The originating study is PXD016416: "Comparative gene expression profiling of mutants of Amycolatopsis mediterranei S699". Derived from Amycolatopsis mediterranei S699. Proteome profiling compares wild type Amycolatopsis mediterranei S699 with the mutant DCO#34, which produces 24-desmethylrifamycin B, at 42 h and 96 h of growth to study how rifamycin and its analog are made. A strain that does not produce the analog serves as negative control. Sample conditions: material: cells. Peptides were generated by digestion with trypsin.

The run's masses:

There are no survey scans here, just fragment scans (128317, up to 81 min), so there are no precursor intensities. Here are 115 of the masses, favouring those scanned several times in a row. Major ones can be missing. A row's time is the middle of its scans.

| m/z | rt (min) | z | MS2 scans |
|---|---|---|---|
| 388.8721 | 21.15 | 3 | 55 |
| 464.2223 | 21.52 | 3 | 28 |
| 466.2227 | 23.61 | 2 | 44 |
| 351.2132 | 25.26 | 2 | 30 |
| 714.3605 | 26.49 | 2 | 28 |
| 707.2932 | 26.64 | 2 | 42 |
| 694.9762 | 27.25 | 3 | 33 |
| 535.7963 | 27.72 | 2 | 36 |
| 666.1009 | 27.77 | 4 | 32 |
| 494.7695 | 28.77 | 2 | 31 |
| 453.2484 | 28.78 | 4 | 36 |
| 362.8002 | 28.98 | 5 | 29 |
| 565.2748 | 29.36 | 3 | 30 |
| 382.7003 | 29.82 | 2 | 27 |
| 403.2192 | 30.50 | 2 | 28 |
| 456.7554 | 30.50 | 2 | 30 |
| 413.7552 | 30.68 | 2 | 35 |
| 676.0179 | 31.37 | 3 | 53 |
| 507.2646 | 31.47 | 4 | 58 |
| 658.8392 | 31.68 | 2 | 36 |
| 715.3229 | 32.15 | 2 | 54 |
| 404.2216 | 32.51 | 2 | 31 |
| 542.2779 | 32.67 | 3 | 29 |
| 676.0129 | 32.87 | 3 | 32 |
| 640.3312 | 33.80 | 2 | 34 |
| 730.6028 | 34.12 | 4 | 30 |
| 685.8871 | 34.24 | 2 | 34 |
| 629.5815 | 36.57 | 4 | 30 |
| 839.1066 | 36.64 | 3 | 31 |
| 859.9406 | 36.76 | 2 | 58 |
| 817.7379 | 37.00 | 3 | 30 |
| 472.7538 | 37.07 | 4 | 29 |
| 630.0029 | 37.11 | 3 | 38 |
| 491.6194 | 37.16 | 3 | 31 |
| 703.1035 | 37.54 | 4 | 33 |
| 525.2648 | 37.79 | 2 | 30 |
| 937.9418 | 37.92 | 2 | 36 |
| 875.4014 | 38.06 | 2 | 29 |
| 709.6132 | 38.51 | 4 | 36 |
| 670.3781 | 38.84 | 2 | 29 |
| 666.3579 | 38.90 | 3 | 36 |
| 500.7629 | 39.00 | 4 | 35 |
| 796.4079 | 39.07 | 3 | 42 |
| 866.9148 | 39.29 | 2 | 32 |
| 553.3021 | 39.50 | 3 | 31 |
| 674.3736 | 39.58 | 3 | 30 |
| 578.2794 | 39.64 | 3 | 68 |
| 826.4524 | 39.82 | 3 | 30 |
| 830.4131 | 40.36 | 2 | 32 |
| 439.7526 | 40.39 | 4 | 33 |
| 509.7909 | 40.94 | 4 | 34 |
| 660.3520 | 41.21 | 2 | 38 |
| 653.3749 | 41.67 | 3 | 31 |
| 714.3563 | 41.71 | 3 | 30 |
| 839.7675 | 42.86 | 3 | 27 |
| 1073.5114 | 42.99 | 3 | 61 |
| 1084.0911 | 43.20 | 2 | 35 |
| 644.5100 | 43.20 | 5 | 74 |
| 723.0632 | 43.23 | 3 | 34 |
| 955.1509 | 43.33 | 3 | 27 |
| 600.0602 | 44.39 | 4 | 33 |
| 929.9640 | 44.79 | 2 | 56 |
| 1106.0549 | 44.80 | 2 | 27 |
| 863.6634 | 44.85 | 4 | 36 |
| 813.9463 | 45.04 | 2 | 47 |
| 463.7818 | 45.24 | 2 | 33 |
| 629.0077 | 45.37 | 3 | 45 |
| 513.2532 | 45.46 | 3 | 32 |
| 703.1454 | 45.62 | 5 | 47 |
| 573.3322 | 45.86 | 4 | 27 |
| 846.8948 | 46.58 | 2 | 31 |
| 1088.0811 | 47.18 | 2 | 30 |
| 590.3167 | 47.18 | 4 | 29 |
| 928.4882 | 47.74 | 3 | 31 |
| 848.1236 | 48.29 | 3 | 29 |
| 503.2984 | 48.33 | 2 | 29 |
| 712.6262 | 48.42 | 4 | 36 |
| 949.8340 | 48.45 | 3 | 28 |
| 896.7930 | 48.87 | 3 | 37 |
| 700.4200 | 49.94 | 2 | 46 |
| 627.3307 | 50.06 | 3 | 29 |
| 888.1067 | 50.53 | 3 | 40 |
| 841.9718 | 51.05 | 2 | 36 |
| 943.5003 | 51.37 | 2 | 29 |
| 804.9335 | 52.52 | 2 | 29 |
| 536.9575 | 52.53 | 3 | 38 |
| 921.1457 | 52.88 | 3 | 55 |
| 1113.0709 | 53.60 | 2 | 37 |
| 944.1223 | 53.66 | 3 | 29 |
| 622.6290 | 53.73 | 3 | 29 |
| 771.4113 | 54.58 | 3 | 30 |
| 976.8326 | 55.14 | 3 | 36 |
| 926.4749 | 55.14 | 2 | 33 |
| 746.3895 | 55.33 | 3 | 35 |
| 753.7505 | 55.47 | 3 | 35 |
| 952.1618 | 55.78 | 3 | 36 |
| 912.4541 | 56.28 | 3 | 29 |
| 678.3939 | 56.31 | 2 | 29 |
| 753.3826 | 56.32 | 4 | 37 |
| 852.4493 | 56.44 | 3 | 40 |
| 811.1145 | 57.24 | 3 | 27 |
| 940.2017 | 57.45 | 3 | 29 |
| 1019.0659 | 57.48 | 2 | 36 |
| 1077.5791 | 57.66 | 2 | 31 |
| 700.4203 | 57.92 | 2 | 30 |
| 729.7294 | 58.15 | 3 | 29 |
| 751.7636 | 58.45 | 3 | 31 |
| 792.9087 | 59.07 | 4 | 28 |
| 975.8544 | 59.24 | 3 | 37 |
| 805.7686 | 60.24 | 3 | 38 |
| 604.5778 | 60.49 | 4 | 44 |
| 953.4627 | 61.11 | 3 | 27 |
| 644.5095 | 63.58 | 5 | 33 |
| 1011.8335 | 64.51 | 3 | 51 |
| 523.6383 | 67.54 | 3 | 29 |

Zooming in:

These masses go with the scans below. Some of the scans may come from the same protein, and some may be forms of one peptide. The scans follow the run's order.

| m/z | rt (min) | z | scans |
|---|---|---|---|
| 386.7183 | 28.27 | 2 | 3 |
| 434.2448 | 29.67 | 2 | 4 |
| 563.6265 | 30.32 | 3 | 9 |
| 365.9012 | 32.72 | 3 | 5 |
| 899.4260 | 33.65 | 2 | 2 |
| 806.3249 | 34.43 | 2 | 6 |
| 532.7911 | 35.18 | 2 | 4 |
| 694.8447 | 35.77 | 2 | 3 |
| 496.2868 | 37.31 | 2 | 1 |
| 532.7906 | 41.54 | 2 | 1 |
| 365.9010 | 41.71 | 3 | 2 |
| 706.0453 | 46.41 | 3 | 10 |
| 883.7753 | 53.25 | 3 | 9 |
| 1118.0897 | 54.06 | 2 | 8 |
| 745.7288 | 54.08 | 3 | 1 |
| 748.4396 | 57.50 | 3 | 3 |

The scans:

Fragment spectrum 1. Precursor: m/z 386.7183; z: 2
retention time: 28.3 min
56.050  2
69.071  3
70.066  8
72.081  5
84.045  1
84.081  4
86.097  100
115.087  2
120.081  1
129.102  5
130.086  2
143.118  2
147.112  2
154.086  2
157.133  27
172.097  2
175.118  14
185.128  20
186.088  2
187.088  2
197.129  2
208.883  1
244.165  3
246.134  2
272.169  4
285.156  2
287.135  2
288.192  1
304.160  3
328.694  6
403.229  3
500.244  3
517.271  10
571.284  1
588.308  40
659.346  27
What each peak is:
imm. L/I: 86.10
y5: 588.31
a2: 157.13
y6: 659.35
b2: 185.13
y1: 175.12
y4: 517.27
imm. V: 72.08
y3: 403.23
y2: 304.16
y4-17: 500.24
int AN: 186.09
y2-17: 287.14
int ANV: 285.16
y5-17: 571.28
imm. E-18: 84.05
ID: IAANVER, 99%
Source protein: MoxR-like ATPase (RAM_32145, A0A9R0P2F0)

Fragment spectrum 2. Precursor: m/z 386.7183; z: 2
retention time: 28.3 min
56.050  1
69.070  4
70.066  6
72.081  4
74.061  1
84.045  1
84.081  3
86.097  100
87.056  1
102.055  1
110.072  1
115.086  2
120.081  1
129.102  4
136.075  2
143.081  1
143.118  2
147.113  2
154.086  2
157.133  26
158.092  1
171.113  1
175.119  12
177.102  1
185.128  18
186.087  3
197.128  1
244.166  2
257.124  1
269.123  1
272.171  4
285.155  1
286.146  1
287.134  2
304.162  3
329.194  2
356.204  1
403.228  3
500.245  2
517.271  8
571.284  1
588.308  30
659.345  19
The same precursor as scan 1 and at about the same time. Shared peaks include scan 1's b2, y1, y2, y3, y4, y5 and y6.
What each peak is:
imm. L/I: 86.10
y5: 588.31
a2: 157.13
y6: 659.35
b2: 185.13
y1: 175.12
y4: 517.27
imm. V: 72.08
y2: 304.16
int AN: 186.09
y3: 403.23
int AA-28: 115.09
y2-17: 287.13
y4-17: 500.25
int AA: 143.08
int AAN: 257.12
imm. E-18: 84.05
y1-17: 158.09
y5-17: 571.28
int ANV: 285.16
imm. E: 102.06
imm. N: 87.06
ID: IAANVER, 99%
Source protein: MoxR-like ATPase (RAM_32145, A0A9R0P2F0)

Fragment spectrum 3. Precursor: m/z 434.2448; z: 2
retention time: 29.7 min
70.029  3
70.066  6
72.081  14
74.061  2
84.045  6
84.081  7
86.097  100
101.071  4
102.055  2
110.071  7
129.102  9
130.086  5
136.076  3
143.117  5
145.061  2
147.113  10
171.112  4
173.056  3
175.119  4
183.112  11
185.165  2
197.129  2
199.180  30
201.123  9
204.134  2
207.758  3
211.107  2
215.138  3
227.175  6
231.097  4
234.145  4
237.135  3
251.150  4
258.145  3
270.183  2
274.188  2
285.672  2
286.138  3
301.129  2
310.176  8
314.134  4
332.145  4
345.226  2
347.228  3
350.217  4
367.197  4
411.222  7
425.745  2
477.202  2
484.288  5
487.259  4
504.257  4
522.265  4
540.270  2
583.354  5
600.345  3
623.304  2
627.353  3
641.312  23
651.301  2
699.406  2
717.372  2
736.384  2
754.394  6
What each peak is:
imm. L/I: 86.10
a2: 199.18
y5: 641.31
y1: 147.11
y1-18: 129.10
y2: 310.18
y3: 411.22
imm. K-17: 84.08
imm. E-18: 84.05
b2: 227.18
y6: 754.39
y1-17: 130.09
int TE: 231.10
int TET: 332.15
int TET-18: 314.13
int LT: 215.14
imm. Y: 136.08
y4: 540.27
y5-18: 623.30
y6-18: 736.38
imm. E: 102.06
int LT-18: 197.13
imm. T: 74.06
ID: LLTETYK, 99%
Source protein: DUF4333 domain-containing protein (RAM_24825, A0A9R0NZF2)

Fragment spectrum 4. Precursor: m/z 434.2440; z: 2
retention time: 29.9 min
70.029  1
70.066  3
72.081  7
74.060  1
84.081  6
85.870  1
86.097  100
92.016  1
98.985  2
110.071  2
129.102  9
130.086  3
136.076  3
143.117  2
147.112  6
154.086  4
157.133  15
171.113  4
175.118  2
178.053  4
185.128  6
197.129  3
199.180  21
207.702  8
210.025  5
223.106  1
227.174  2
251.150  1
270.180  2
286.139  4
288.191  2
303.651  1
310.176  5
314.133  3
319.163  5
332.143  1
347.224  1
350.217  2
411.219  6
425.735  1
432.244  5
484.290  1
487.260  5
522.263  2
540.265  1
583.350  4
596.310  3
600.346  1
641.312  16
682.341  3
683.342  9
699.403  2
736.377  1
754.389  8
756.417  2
The same precursor as scan 3 and at about the same time. The peaks in common include scan 3's b2, y1, y2, y3, y4, y5 and y6.
What each peak is:
imm. L/I: 86.10
a2: 199.18
y5: 641.31
y1-18: 129.10
y6: 754.39
imm. K-17: 84.08
y1: 147.11
y3: 411.22
y2: 310.18
imm. Y: 136.08
int TET-18: 314.13
y1-17: 130.09
b2: 227.17
imm. T: 74.06
int TET: 332.14
y4: 540.27
precursor-17^2: 425.74
y6-18: 736.38
ID: LLTETYK, 99%
Source protein: DUF4333 domain-containing protein (RAM_24825, A0A9R0NZF2)

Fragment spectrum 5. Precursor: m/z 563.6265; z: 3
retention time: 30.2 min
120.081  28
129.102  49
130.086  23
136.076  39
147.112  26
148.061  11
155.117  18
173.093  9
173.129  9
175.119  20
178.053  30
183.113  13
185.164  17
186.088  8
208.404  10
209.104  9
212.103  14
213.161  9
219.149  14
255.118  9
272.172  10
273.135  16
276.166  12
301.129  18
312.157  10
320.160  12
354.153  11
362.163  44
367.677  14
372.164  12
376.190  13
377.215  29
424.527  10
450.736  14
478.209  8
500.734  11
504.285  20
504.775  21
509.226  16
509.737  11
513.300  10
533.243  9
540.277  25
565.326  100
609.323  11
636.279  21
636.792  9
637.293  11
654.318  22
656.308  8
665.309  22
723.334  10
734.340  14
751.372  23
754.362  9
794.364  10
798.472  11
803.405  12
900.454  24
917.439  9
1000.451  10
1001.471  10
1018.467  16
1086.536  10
What each peak is: nothing assigned
ID: not identified

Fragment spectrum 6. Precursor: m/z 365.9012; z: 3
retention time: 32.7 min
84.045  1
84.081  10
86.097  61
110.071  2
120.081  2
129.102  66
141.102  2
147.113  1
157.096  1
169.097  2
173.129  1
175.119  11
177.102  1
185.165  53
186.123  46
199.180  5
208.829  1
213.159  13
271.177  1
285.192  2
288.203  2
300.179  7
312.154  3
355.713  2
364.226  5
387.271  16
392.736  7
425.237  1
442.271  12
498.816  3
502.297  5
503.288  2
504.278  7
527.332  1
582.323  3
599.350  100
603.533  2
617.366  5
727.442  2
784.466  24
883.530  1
What each peak is:
y5: 599.35
int VG-28: 129.10
imm. L/I: 86.10
a2: 185.17
int GK: 186.12
y7: 784.47
y3: 387.27
b2: 213.16
y8^2: 442.27
y1: 175.12
imm. K-17: 84.08
y7^2: 392.74
y5^2: 300.18
y6^2: 364.23
y4: 502.30
int PDV: 312.15
y9^2: 498.82
y5-17: 582.32
y6: 727.44
int VGK: 285.19
y2: 288.20
y6-17^2: 355.71
y8: 883.53
int PDVI: 425.24
y2-17: 271.18
int VG: 157.10
ID: VLVGKPDVIR, 99%
Source protein: MoxR-like ATPase (RAM_32145, A0A9R0P2F0)

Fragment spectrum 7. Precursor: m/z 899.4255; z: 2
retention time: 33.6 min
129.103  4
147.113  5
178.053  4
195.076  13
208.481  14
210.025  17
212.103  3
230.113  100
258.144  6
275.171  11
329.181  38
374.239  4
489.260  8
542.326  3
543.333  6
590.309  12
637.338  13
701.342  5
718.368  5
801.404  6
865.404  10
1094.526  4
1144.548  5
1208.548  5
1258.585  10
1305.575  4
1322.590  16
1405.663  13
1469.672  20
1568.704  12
What each peak is:
b2: 230.11
b3: 329.18
y12: 1469.67
y11: 1322.59
y12-64: 1405.66
y5: 590.31
y2: 275.17
y7: 865.40
y4: 489.26
y2-17: 258.14
y7-64: 801.40
b10: 1208.55
y6: 718.37
y1: 147.11
y6-17: 701.34
y3: 374.24
y9: 1094.53
y11-17: 1305.58
y1-18: 129.10
b2-18: 212.10
ID: TQVFNNTQM(ox)QTDVQK, 99%
Source protein: DUF4333 domain-containing protein (RAM_24825, A0A9R0NZF2)

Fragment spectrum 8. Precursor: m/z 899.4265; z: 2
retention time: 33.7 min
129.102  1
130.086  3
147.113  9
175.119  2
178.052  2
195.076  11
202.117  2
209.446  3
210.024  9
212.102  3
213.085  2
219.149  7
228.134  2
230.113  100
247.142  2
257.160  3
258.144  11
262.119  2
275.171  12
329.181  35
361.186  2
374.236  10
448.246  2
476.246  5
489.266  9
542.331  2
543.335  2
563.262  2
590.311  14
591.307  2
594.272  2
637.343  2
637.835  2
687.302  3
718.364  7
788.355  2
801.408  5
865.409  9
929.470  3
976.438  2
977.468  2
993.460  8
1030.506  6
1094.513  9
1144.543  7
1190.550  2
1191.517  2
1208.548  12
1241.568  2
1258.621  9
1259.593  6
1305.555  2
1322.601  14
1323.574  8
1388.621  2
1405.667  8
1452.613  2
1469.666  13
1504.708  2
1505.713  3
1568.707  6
Same precursor as scan 7 and at about the same time. Shared peaks include scan 7's y3, y4, y5, y6, y7, y9, y11 and y12.
What each peak is:
b2: 230.11
b3: 329.18
y11: 1322.60
y5: 590.31
y12: 1469.67
y2: 275.17
b10: 1208.55
y2-17: 258.14
y3: 374.24
y4: 489.27
y1: 147.11
y9: 1094.51
y7: 865.41
y12-64: 1405.67
y8: 993.46
y6: 718.36
b10-64: 1144.54
int VF-28: 219.15
y13: 1568.71
y7-64: 801.41
b4: 476.25
b6-17: 687.30
b2-18: 212.10
y2-18: 257.16
y1-17: 130.09
y8-64: 929.47
y8-17: 976.44
b7-17: 788.36
int VF: 247.14
b10-17: 1191.52
a2: 202.12
int FN: 262.12
y11-17: 1305.56
int QV: 228.13
b2-17: 213.09
int VFN: 361.19
y1-18: 129.10
ID: TQVFNNTQM(ox)QTDVQK, 99%
Source protein: DUF4333 domain-containing protein (RAM_24825, A0A9R0NZF2)

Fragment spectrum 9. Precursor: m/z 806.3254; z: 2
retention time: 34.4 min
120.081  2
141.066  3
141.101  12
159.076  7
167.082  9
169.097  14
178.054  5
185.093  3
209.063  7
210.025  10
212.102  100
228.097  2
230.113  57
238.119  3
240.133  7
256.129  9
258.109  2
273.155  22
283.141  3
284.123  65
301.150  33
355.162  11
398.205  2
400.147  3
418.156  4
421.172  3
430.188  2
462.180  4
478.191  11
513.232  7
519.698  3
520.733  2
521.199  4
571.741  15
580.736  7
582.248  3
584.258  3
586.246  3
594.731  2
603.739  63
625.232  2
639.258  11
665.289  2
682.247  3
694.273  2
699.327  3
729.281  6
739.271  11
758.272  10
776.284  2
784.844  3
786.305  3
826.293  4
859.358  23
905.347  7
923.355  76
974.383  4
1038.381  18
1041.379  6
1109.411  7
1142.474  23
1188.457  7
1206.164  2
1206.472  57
What each peak is: nothing assigned
ID: unknown

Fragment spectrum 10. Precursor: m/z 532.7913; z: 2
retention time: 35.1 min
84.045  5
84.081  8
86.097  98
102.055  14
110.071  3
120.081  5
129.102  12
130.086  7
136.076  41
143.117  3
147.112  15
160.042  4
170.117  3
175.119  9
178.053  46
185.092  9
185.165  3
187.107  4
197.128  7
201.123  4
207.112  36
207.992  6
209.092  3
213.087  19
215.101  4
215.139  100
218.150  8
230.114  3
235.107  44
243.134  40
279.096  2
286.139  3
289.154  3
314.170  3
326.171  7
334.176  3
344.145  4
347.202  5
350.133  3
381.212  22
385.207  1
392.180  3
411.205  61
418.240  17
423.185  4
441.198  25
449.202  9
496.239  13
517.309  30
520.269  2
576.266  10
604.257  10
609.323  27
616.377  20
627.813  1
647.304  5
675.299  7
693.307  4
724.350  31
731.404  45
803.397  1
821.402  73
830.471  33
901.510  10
What each peak is:
y7: 731.40
b2: 235.11
imm. Y: 136.08
a2: 207.11
y8: 830.47
y5: 517.31
y6: 616.38
y4: 418.24
y9: 901.51
b4: 449.20
y1: 175.12
y3: 347.20
b3: 334.18
int AVD: 286.14
int VDV: 314.17
int AVDV: 385.21
ID: YAVDVVAATR, 99%
Source protein: MoxR-like ATPase (RAM_32145, A0A9R0P2F0)
Likely interfering peptide: LEPDLDYAK (2+), giving y1 147.11, y2 218.15, b2 243.13, y3 381.21, y4 496.24, y5 609.32, y6 724.35, y7 821.40

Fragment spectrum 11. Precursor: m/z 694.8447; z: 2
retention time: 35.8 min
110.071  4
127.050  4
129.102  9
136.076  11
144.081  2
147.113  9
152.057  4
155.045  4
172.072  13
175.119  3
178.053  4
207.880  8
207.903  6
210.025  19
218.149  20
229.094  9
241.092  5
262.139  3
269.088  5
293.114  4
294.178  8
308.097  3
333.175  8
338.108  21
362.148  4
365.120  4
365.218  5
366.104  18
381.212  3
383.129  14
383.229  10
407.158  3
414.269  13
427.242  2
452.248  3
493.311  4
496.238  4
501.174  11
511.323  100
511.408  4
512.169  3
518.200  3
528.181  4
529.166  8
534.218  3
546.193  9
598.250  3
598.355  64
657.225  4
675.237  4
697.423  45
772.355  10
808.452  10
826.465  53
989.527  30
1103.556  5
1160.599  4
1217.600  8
What each peak is:
y5: 511.32
y6: 598.36
y8: 826.47
y7: 697.42
y9: 989.53
y2: 218.15
b5-17: 383.13
y4: 414.27
b2: 172.07
imm. Y: 136.08
y8-18: 808.45
y1-18: 129.10
y1: 147.11
b3: 229.09
b6-17: 546.19
int PPV: 294.18
int PPVA: 365.22
b4-17: 269.09
b7-17: 675.24
b2-17: 155.05
y11: 1160.60
int YE: 293.11
int VSPP: 381.21
int NYE: 407.16
ID: GNGGNYEVSPPVAK, 99%
Source protein: DUF4333 domain-containing protein (RAM_24825, A0A9R0NZF2)

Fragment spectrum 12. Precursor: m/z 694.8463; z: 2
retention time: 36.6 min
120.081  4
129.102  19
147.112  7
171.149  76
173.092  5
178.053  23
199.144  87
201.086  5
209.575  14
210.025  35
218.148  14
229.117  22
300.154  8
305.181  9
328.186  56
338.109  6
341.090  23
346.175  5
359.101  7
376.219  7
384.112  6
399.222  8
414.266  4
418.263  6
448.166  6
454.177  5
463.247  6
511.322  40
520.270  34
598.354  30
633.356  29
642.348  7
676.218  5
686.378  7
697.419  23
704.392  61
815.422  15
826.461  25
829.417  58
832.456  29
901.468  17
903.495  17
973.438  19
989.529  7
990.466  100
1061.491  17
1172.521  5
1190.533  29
The same precursor as scan 11. Recurring here: scan 11's y1, y2, y4, y5, y6, y7, y8 and y9.
What each peak is:
y5: 511.32
y6: 598.35
y8: 826.46
y7: 697.42
y1-18: 129.10
y2: 218.15
y9: 989.53
y1: 147.11
y4: 414.27
ID: GNGGNYEVSPPVAK, 90%
Source protein: DUF4333 domain-containing protein (RAM_24825, A0A9R0NZF2)

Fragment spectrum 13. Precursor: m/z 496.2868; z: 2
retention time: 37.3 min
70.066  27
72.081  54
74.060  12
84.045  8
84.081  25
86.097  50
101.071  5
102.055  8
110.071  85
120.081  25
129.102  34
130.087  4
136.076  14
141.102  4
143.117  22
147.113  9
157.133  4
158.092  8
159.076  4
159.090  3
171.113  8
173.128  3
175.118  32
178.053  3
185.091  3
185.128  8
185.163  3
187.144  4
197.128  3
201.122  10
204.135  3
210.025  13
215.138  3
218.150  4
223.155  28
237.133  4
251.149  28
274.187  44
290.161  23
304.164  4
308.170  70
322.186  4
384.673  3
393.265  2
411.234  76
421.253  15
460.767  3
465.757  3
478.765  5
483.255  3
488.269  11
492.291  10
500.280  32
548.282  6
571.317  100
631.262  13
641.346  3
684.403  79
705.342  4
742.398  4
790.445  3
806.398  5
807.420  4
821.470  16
What each peak is:
y5: 571.32
imm. H: 110.07
y6: 684.40
y7^2: 411.23
b3: 308.17
imm. V: 72.08
imm. L/I: 86.10
y2: 274.19
y1: 175.12
y4: 500.28
int HI: 251.15
int HI-28: 223.16
imm. P: 70.07
b3-18: 290.16
a2: 143.12
b4: 421.25
b5: 492.29
int IA: 185.13
y1-17: 158.09
imm. E: 102.06
b2: 171.11
imm. E-18: 84.05
int HIA: 322.19
int VH: 237.13
int IA-28: 157.13
y4-17: 483.26
y8^2: 460.77
ID: AVHIAPEVR, 99%
Source protein: MoxR-like ATPase (RAM_32145, A0A9R0P2F0)

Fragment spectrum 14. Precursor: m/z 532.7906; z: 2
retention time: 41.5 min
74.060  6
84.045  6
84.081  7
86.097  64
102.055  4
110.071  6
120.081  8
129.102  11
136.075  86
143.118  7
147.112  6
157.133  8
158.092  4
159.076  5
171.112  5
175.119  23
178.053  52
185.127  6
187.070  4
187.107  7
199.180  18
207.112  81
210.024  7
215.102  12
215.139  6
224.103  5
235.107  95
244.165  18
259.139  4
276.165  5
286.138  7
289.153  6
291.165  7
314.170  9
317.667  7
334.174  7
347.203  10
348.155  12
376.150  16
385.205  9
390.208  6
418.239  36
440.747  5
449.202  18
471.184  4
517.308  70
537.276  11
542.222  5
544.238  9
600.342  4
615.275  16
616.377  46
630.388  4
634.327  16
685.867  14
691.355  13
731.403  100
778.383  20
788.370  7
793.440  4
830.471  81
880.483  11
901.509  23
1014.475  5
Same precursor as scan 10, but 6 min later. The peaks in common include scan 10's y1, y3, y4, y5, y6, y7, y8 and y9.
What each peak is:
y7: 731.40
b2: 235.11
imm. Y: 136.08
a2: 207.11
y8: 830.47
y5: 517.31
y6: 616.38
y4: 418.24
y1: 175.12
y9: 901.51
b4: 449.20
int VD: 215.10
y3: 347.20
int VDV: 314.17
int AVDV: 385.21
int AVD: 286.14
int VD-28: 187.11
int AV-28: 143.12
b3: 334.17
imm. T: 74.06
y2: 276.17
int AV: 171.11
y1-17: 158.09
y2-17: 259.14
ID: YAVDVVAATR, 99%
Source protein: MoxR-like ATPase (RAM_32145, A0A9R0P2F0)

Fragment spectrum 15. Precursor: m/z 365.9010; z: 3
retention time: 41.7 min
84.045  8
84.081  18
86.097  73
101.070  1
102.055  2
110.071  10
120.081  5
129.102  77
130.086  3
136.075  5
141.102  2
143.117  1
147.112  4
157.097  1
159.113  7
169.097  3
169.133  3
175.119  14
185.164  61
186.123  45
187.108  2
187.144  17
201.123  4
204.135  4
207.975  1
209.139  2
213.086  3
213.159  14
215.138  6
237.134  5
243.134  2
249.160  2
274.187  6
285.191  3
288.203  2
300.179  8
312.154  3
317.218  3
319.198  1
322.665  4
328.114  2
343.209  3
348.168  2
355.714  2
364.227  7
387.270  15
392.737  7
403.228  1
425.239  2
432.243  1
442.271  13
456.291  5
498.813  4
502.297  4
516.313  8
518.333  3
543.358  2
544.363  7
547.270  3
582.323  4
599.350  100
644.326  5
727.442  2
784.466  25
Same precursor as scan 6, but 9 min later. Recurring here: scan 6's y5, y5^2, y6, y6^2, y7, y7^2, y8^2 and y9^2.
What each peak is:
y5: 599.35
int VG-28: 129.10
imm. L/I: 86.10
a2: 185.16
int GK: 186.12
y7: 784.47
imm. K-17: 84.08
y3: 387.27
y1: 175.12
b2: 213.16
y8^2: 442.27
y5^2: 300.18
y7^2: 392.74
y6^2: 364.23
y4: 502.30
y5-17: 582.32
y9^2: 498.81
int VGK: 285.19
int PDV: 312.15
int PD: 213.09
y6: 727.44
int PDVI: 425.24
y2: 288.20
y6-17^2: 355.71
int VG: 157.10
ID: VLVGKPDVIR, 99%
Source protein: MoxR-like ATPase (RAM_32145, A0A9R0P2F0)
Likely interfering peptide: TLEVHVHPDDLGK (4+), giving y1 147.11, y2 204.14, b2 215.14, y3 317.22, y4 432.24, y5 547.27, y6 644.33

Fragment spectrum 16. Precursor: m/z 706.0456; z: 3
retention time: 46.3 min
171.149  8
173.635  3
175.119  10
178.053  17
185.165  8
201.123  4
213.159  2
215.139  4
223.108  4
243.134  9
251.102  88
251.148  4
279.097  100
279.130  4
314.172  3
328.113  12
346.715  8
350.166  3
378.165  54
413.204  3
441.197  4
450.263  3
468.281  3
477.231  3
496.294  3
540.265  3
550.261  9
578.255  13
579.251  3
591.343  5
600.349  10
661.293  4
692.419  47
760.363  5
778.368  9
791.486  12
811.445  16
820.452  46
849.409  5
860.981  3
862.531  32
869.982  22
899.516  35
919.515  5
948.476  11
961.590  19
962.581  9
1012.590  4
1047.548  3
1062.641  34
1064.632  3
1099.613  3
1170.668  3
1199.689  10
What each peak is:
b2: 279.10
a2: 251.10
b3: 378.17
y6: 692.42
y15^2: 820.45
y10: 1062.64
y8: 862.53
y16^2: 869.98
y9: 961.59
y15-18^2: 811.45
int PDDLH: 578.26
y7: 791.49
int PDD: 328.11
y11: 1199.69
y1: 175.12
y11^2: 600.35
int VL-28: 185.17
y6^2: 346.72
y11-18^2: 591.34
y17^2: 919.52
int PDDL: 441.20
int TV: 201.12
int LH: 251.15
y4: 496.29
y16-18^2: 860.98
b4: 477.23
a3: 350.17
int VL: 213.16
ID: DYVVPDDLHTVAVPVLAHR, 99%
Source protein: MoxR-like ATPase (RAM_32145, A0A9R0P2F0)

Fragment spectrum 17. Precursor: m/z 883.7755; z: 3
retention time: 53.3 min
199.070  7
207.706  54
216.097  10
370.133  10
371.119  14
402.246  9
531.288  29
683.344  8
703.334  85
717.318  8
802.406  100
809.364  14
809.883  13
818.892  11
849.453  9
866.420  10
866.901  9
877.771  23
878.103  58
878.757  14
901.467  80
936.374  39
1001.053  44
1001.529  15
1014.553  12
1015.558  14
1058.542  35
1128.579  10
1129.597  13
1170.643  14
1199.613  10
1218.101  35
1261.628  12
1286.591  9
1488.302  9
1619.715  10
What each peak is:
y7: 802.41
y6: 703.33
y8: 901.47
precursor-17^3: 878.10
b8-17: 936.37
y4: 531.29
precursor-18^3: 877.77
b4-17: 371.12
b15-18^2: 809.36
y9 iso1: 1015.56
y9: 1014.55
b16-17^2: 866.42
b4-18: 370.13
y10: 1128.58
b2: 216.10
b12-17: 1286.59
y3: 402.25
b13-17^2: 717.32
b2-17: 199.07
ID: QSGDFDFRPGPVFANIVVGDEINR, 90%
Source protein: MoxR-like ATPase (RAM_32145, A0A9R0P2F0)

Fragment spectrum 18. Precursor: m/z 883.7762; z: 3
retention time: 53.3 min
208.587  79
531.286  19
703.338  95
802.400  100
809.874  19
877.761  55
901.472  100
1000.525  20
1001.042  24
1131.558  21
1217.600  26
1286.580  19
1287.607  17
The same precursor as scan 17 and at about the same time. Recurring here: that scan's y4, y6, y7 and y8.
What each peak is:
y8: 901.47
y7: 802.40
y6: 703.34
precursor-18^3: 877.76
y22^2: 1217.60
y20^2: 1131.56
y18^2: 1000.53
y4: 531.29
b15-17^2: 809.87
b12-17: 1286.58
ID: QSGDFDFRPGPVFANIVVGDEINR, 90%
Source protein: MoxR-like ATPase (RAM_32145, A0A9R0P2F0)

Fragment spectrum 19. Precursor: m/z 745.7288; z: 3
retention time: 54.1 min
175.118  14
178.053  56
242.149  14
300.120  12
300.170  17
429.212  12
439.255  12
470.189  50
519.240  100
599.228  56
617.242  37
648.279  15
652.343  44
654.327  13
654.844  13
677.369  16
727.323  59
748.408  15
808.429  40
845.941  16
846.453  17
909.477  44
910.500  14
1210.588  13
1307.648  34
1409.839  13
What each peak is:
y5: 652.34
y8: 909.48
y7: 808.43
y12: 1307.65
b2: 242.15
b8-18: 910.50
y1: 175.12
y12^2: 654.33
y11: 1210.59
int PSD: 300.12
int PDLL: 439.26
ID: IQFTPDLLPSDVTGVSIYNR, 90%
Source protein: MoxR-like ATPase (RAM_32145, A0A9R0P2F0)

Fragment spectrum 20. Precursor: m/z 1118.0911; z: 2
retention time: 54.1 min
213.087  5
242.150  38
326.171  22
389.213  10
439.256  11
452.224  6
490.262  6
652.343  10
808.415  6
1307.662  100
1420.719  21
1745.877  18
Same neutral mass as scan 19, at another charge and at about the same time. Recurring here: that scan's b2, y5, y7 and y12.
What each peak is:
y12: 1307.66
b2: 242.15
int PDL: 326.17
y13: 1420.72
y16: 1745.88
int PDLL: 439.26
y5: 652.34
b3: 389.21
y7: 808.42
y3: 452.22
b4: 490.26
int PD: 213.09
ID: IQFTPDLLPSDVTGVSIYNR, 90%
Source protein: MoxR-like ATPase (RAM_32145, A0A9R0P2F0)

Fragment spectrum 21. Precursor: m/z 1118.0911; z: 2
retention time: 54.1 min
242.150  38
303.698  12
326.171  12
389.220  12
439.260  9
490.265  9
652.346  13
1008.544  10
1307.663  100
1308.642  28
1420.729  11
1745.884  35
The same precursor as scan 20 and at about the same time. The peaks in common include that scan's b2, b3, b4, y5, y12, y13 and y16.
What each peak is:
y12: 1307.66
b2: 242.15
y16: 1745.88
y5: 652.35
b3: 389.22
int PDL: 326.17
y13: 1420.73
y9: 1008.54
b4: 490.27
ID: IQFTPDLLPSDVTGVSIYNR, 90%
Source protein: MoxR-like ATPase (RAM_32145, A0A9R0P2F0)

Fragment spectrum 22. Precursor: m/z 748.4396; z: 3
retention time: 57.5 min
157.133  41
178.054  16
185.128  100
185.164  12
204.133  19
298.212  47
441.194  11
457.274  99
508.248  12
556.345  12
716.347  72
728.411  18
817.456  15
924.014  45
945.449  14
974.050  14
What each peak is:
b2: 185.13
y5: 457.27
b3: 298.21
y18^2: 924.01
a2: 157.13
y2: 204.13
y6: 556.35
int EDVP: 441.19
ID: IALVTLLAEGHLLVEDVPGVGK, 90%
Source protein: MoxR-like ATPase (RAM_32145, A0A9R0P2F0)

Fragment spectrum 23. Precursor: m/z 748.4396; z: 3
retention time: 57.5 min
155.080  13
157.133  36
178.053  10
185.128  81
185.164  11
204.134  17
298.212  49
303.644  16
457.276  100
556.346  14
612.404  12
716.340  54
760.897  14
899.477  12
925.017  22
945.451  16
The same precursor as scan 22 and at about the same time. The peaks in common include scan 22's b2, b3, y2, y5 and y6.
What each peak is:
y5: 457.28
b2: 185.13
b3: 298.21
a2: 157.13
y2: 204.13
y6: 556.35
int PG: 155.08
y9: 899.48
ID: IALVTLLAEGHLLVEDVPGVGK, 90%
Source protein: MoxR-like ATPase (RAM_32145, A0A9R0P2F0)

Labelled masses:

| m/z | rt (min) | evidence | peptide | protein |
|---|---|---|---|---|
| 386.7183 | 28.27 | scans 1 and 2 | IAANVER | MoxR-like ATPase (A0A9R0P2F0) |
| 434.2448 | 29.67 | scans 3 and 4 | LLTETYK | DUF4333 domain-containing protein (A0A9R0NZF2) |
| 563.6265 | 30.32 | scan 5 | unassigned | - |
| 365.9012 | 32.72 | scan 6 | VLVGKPDVIR | MoxR-like ATPase (A0A9R0P2F0) |
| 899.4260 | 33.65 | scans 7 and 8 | TQVFNNTQM(ox)QTDVQK | DUF4333 domain-containing protein (A0A9R0NZF2) |
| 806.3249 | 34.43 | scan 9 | unassigned | - |
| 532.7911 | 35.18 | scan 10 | YAVDVVAATR | MoxR-like ATPase (A0A9R0P2F0) |
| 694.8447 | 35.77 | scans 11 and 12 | GNGGNYEVSPPVAK | DUF4333 domain-containing protein (A0A9R0NZF2) |
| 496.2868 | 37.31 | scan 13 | AVHIAPEVR | MoxR-like ATPase (A0A9R0P2F0) |
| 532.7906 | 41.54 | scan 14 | YAVDVVAATR | MoxR-like ATPase (A0A9R0P2F0) |
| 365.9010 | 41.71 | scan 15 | VLVGKPDVIR | MoxR-like ATPase (A0A9R0P2F0) |
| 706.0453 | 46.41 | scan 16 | DYVVPDDLHTVAVPVLAHR | MoxR-like ATPase (A0A9R0P2F0) |
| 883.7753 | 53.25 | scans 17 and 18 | QSGDFDFRPGPVFANIVVGDEINR | MoxR-like ATPase (A0A9R0P2F0) |
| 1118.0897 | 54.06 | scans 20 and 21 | IQFTPDLLPSDVTGVSIYNR | MoxR-like ATPase (A0A9R0P2F0) |
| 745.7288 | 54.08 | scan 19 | IQFTPDLLPSDVTGVSIYNR | MoxR-like ATPase (A0A9R0P2F0) |
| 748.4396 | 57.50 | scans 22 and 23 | IALVTLLAEGHLLVEDVPGVGK | MoxR-like ATPase (A0A9R0P2F0) |

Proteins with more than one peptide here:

- Scans 1, 2, 6, 10, 13, 14, 15, 16, 17, 18, 19, 20, 21, 22 and 23: 8 peptides of MoxR-like ATPase (RAM_32145, A0A9R0P2F0). These scans cover residues 13-51, 69-112, 216-224, 226-235 and 266-284 of its 317 residues.
- Scans 3, 4, 7, 8, 11 and 12: 3 peptides of DUF4333 domain-containing protein (RAM_24825, A0A9R0NZF2). These scans cover residues 181-202 and 242-255 of its 255 residues.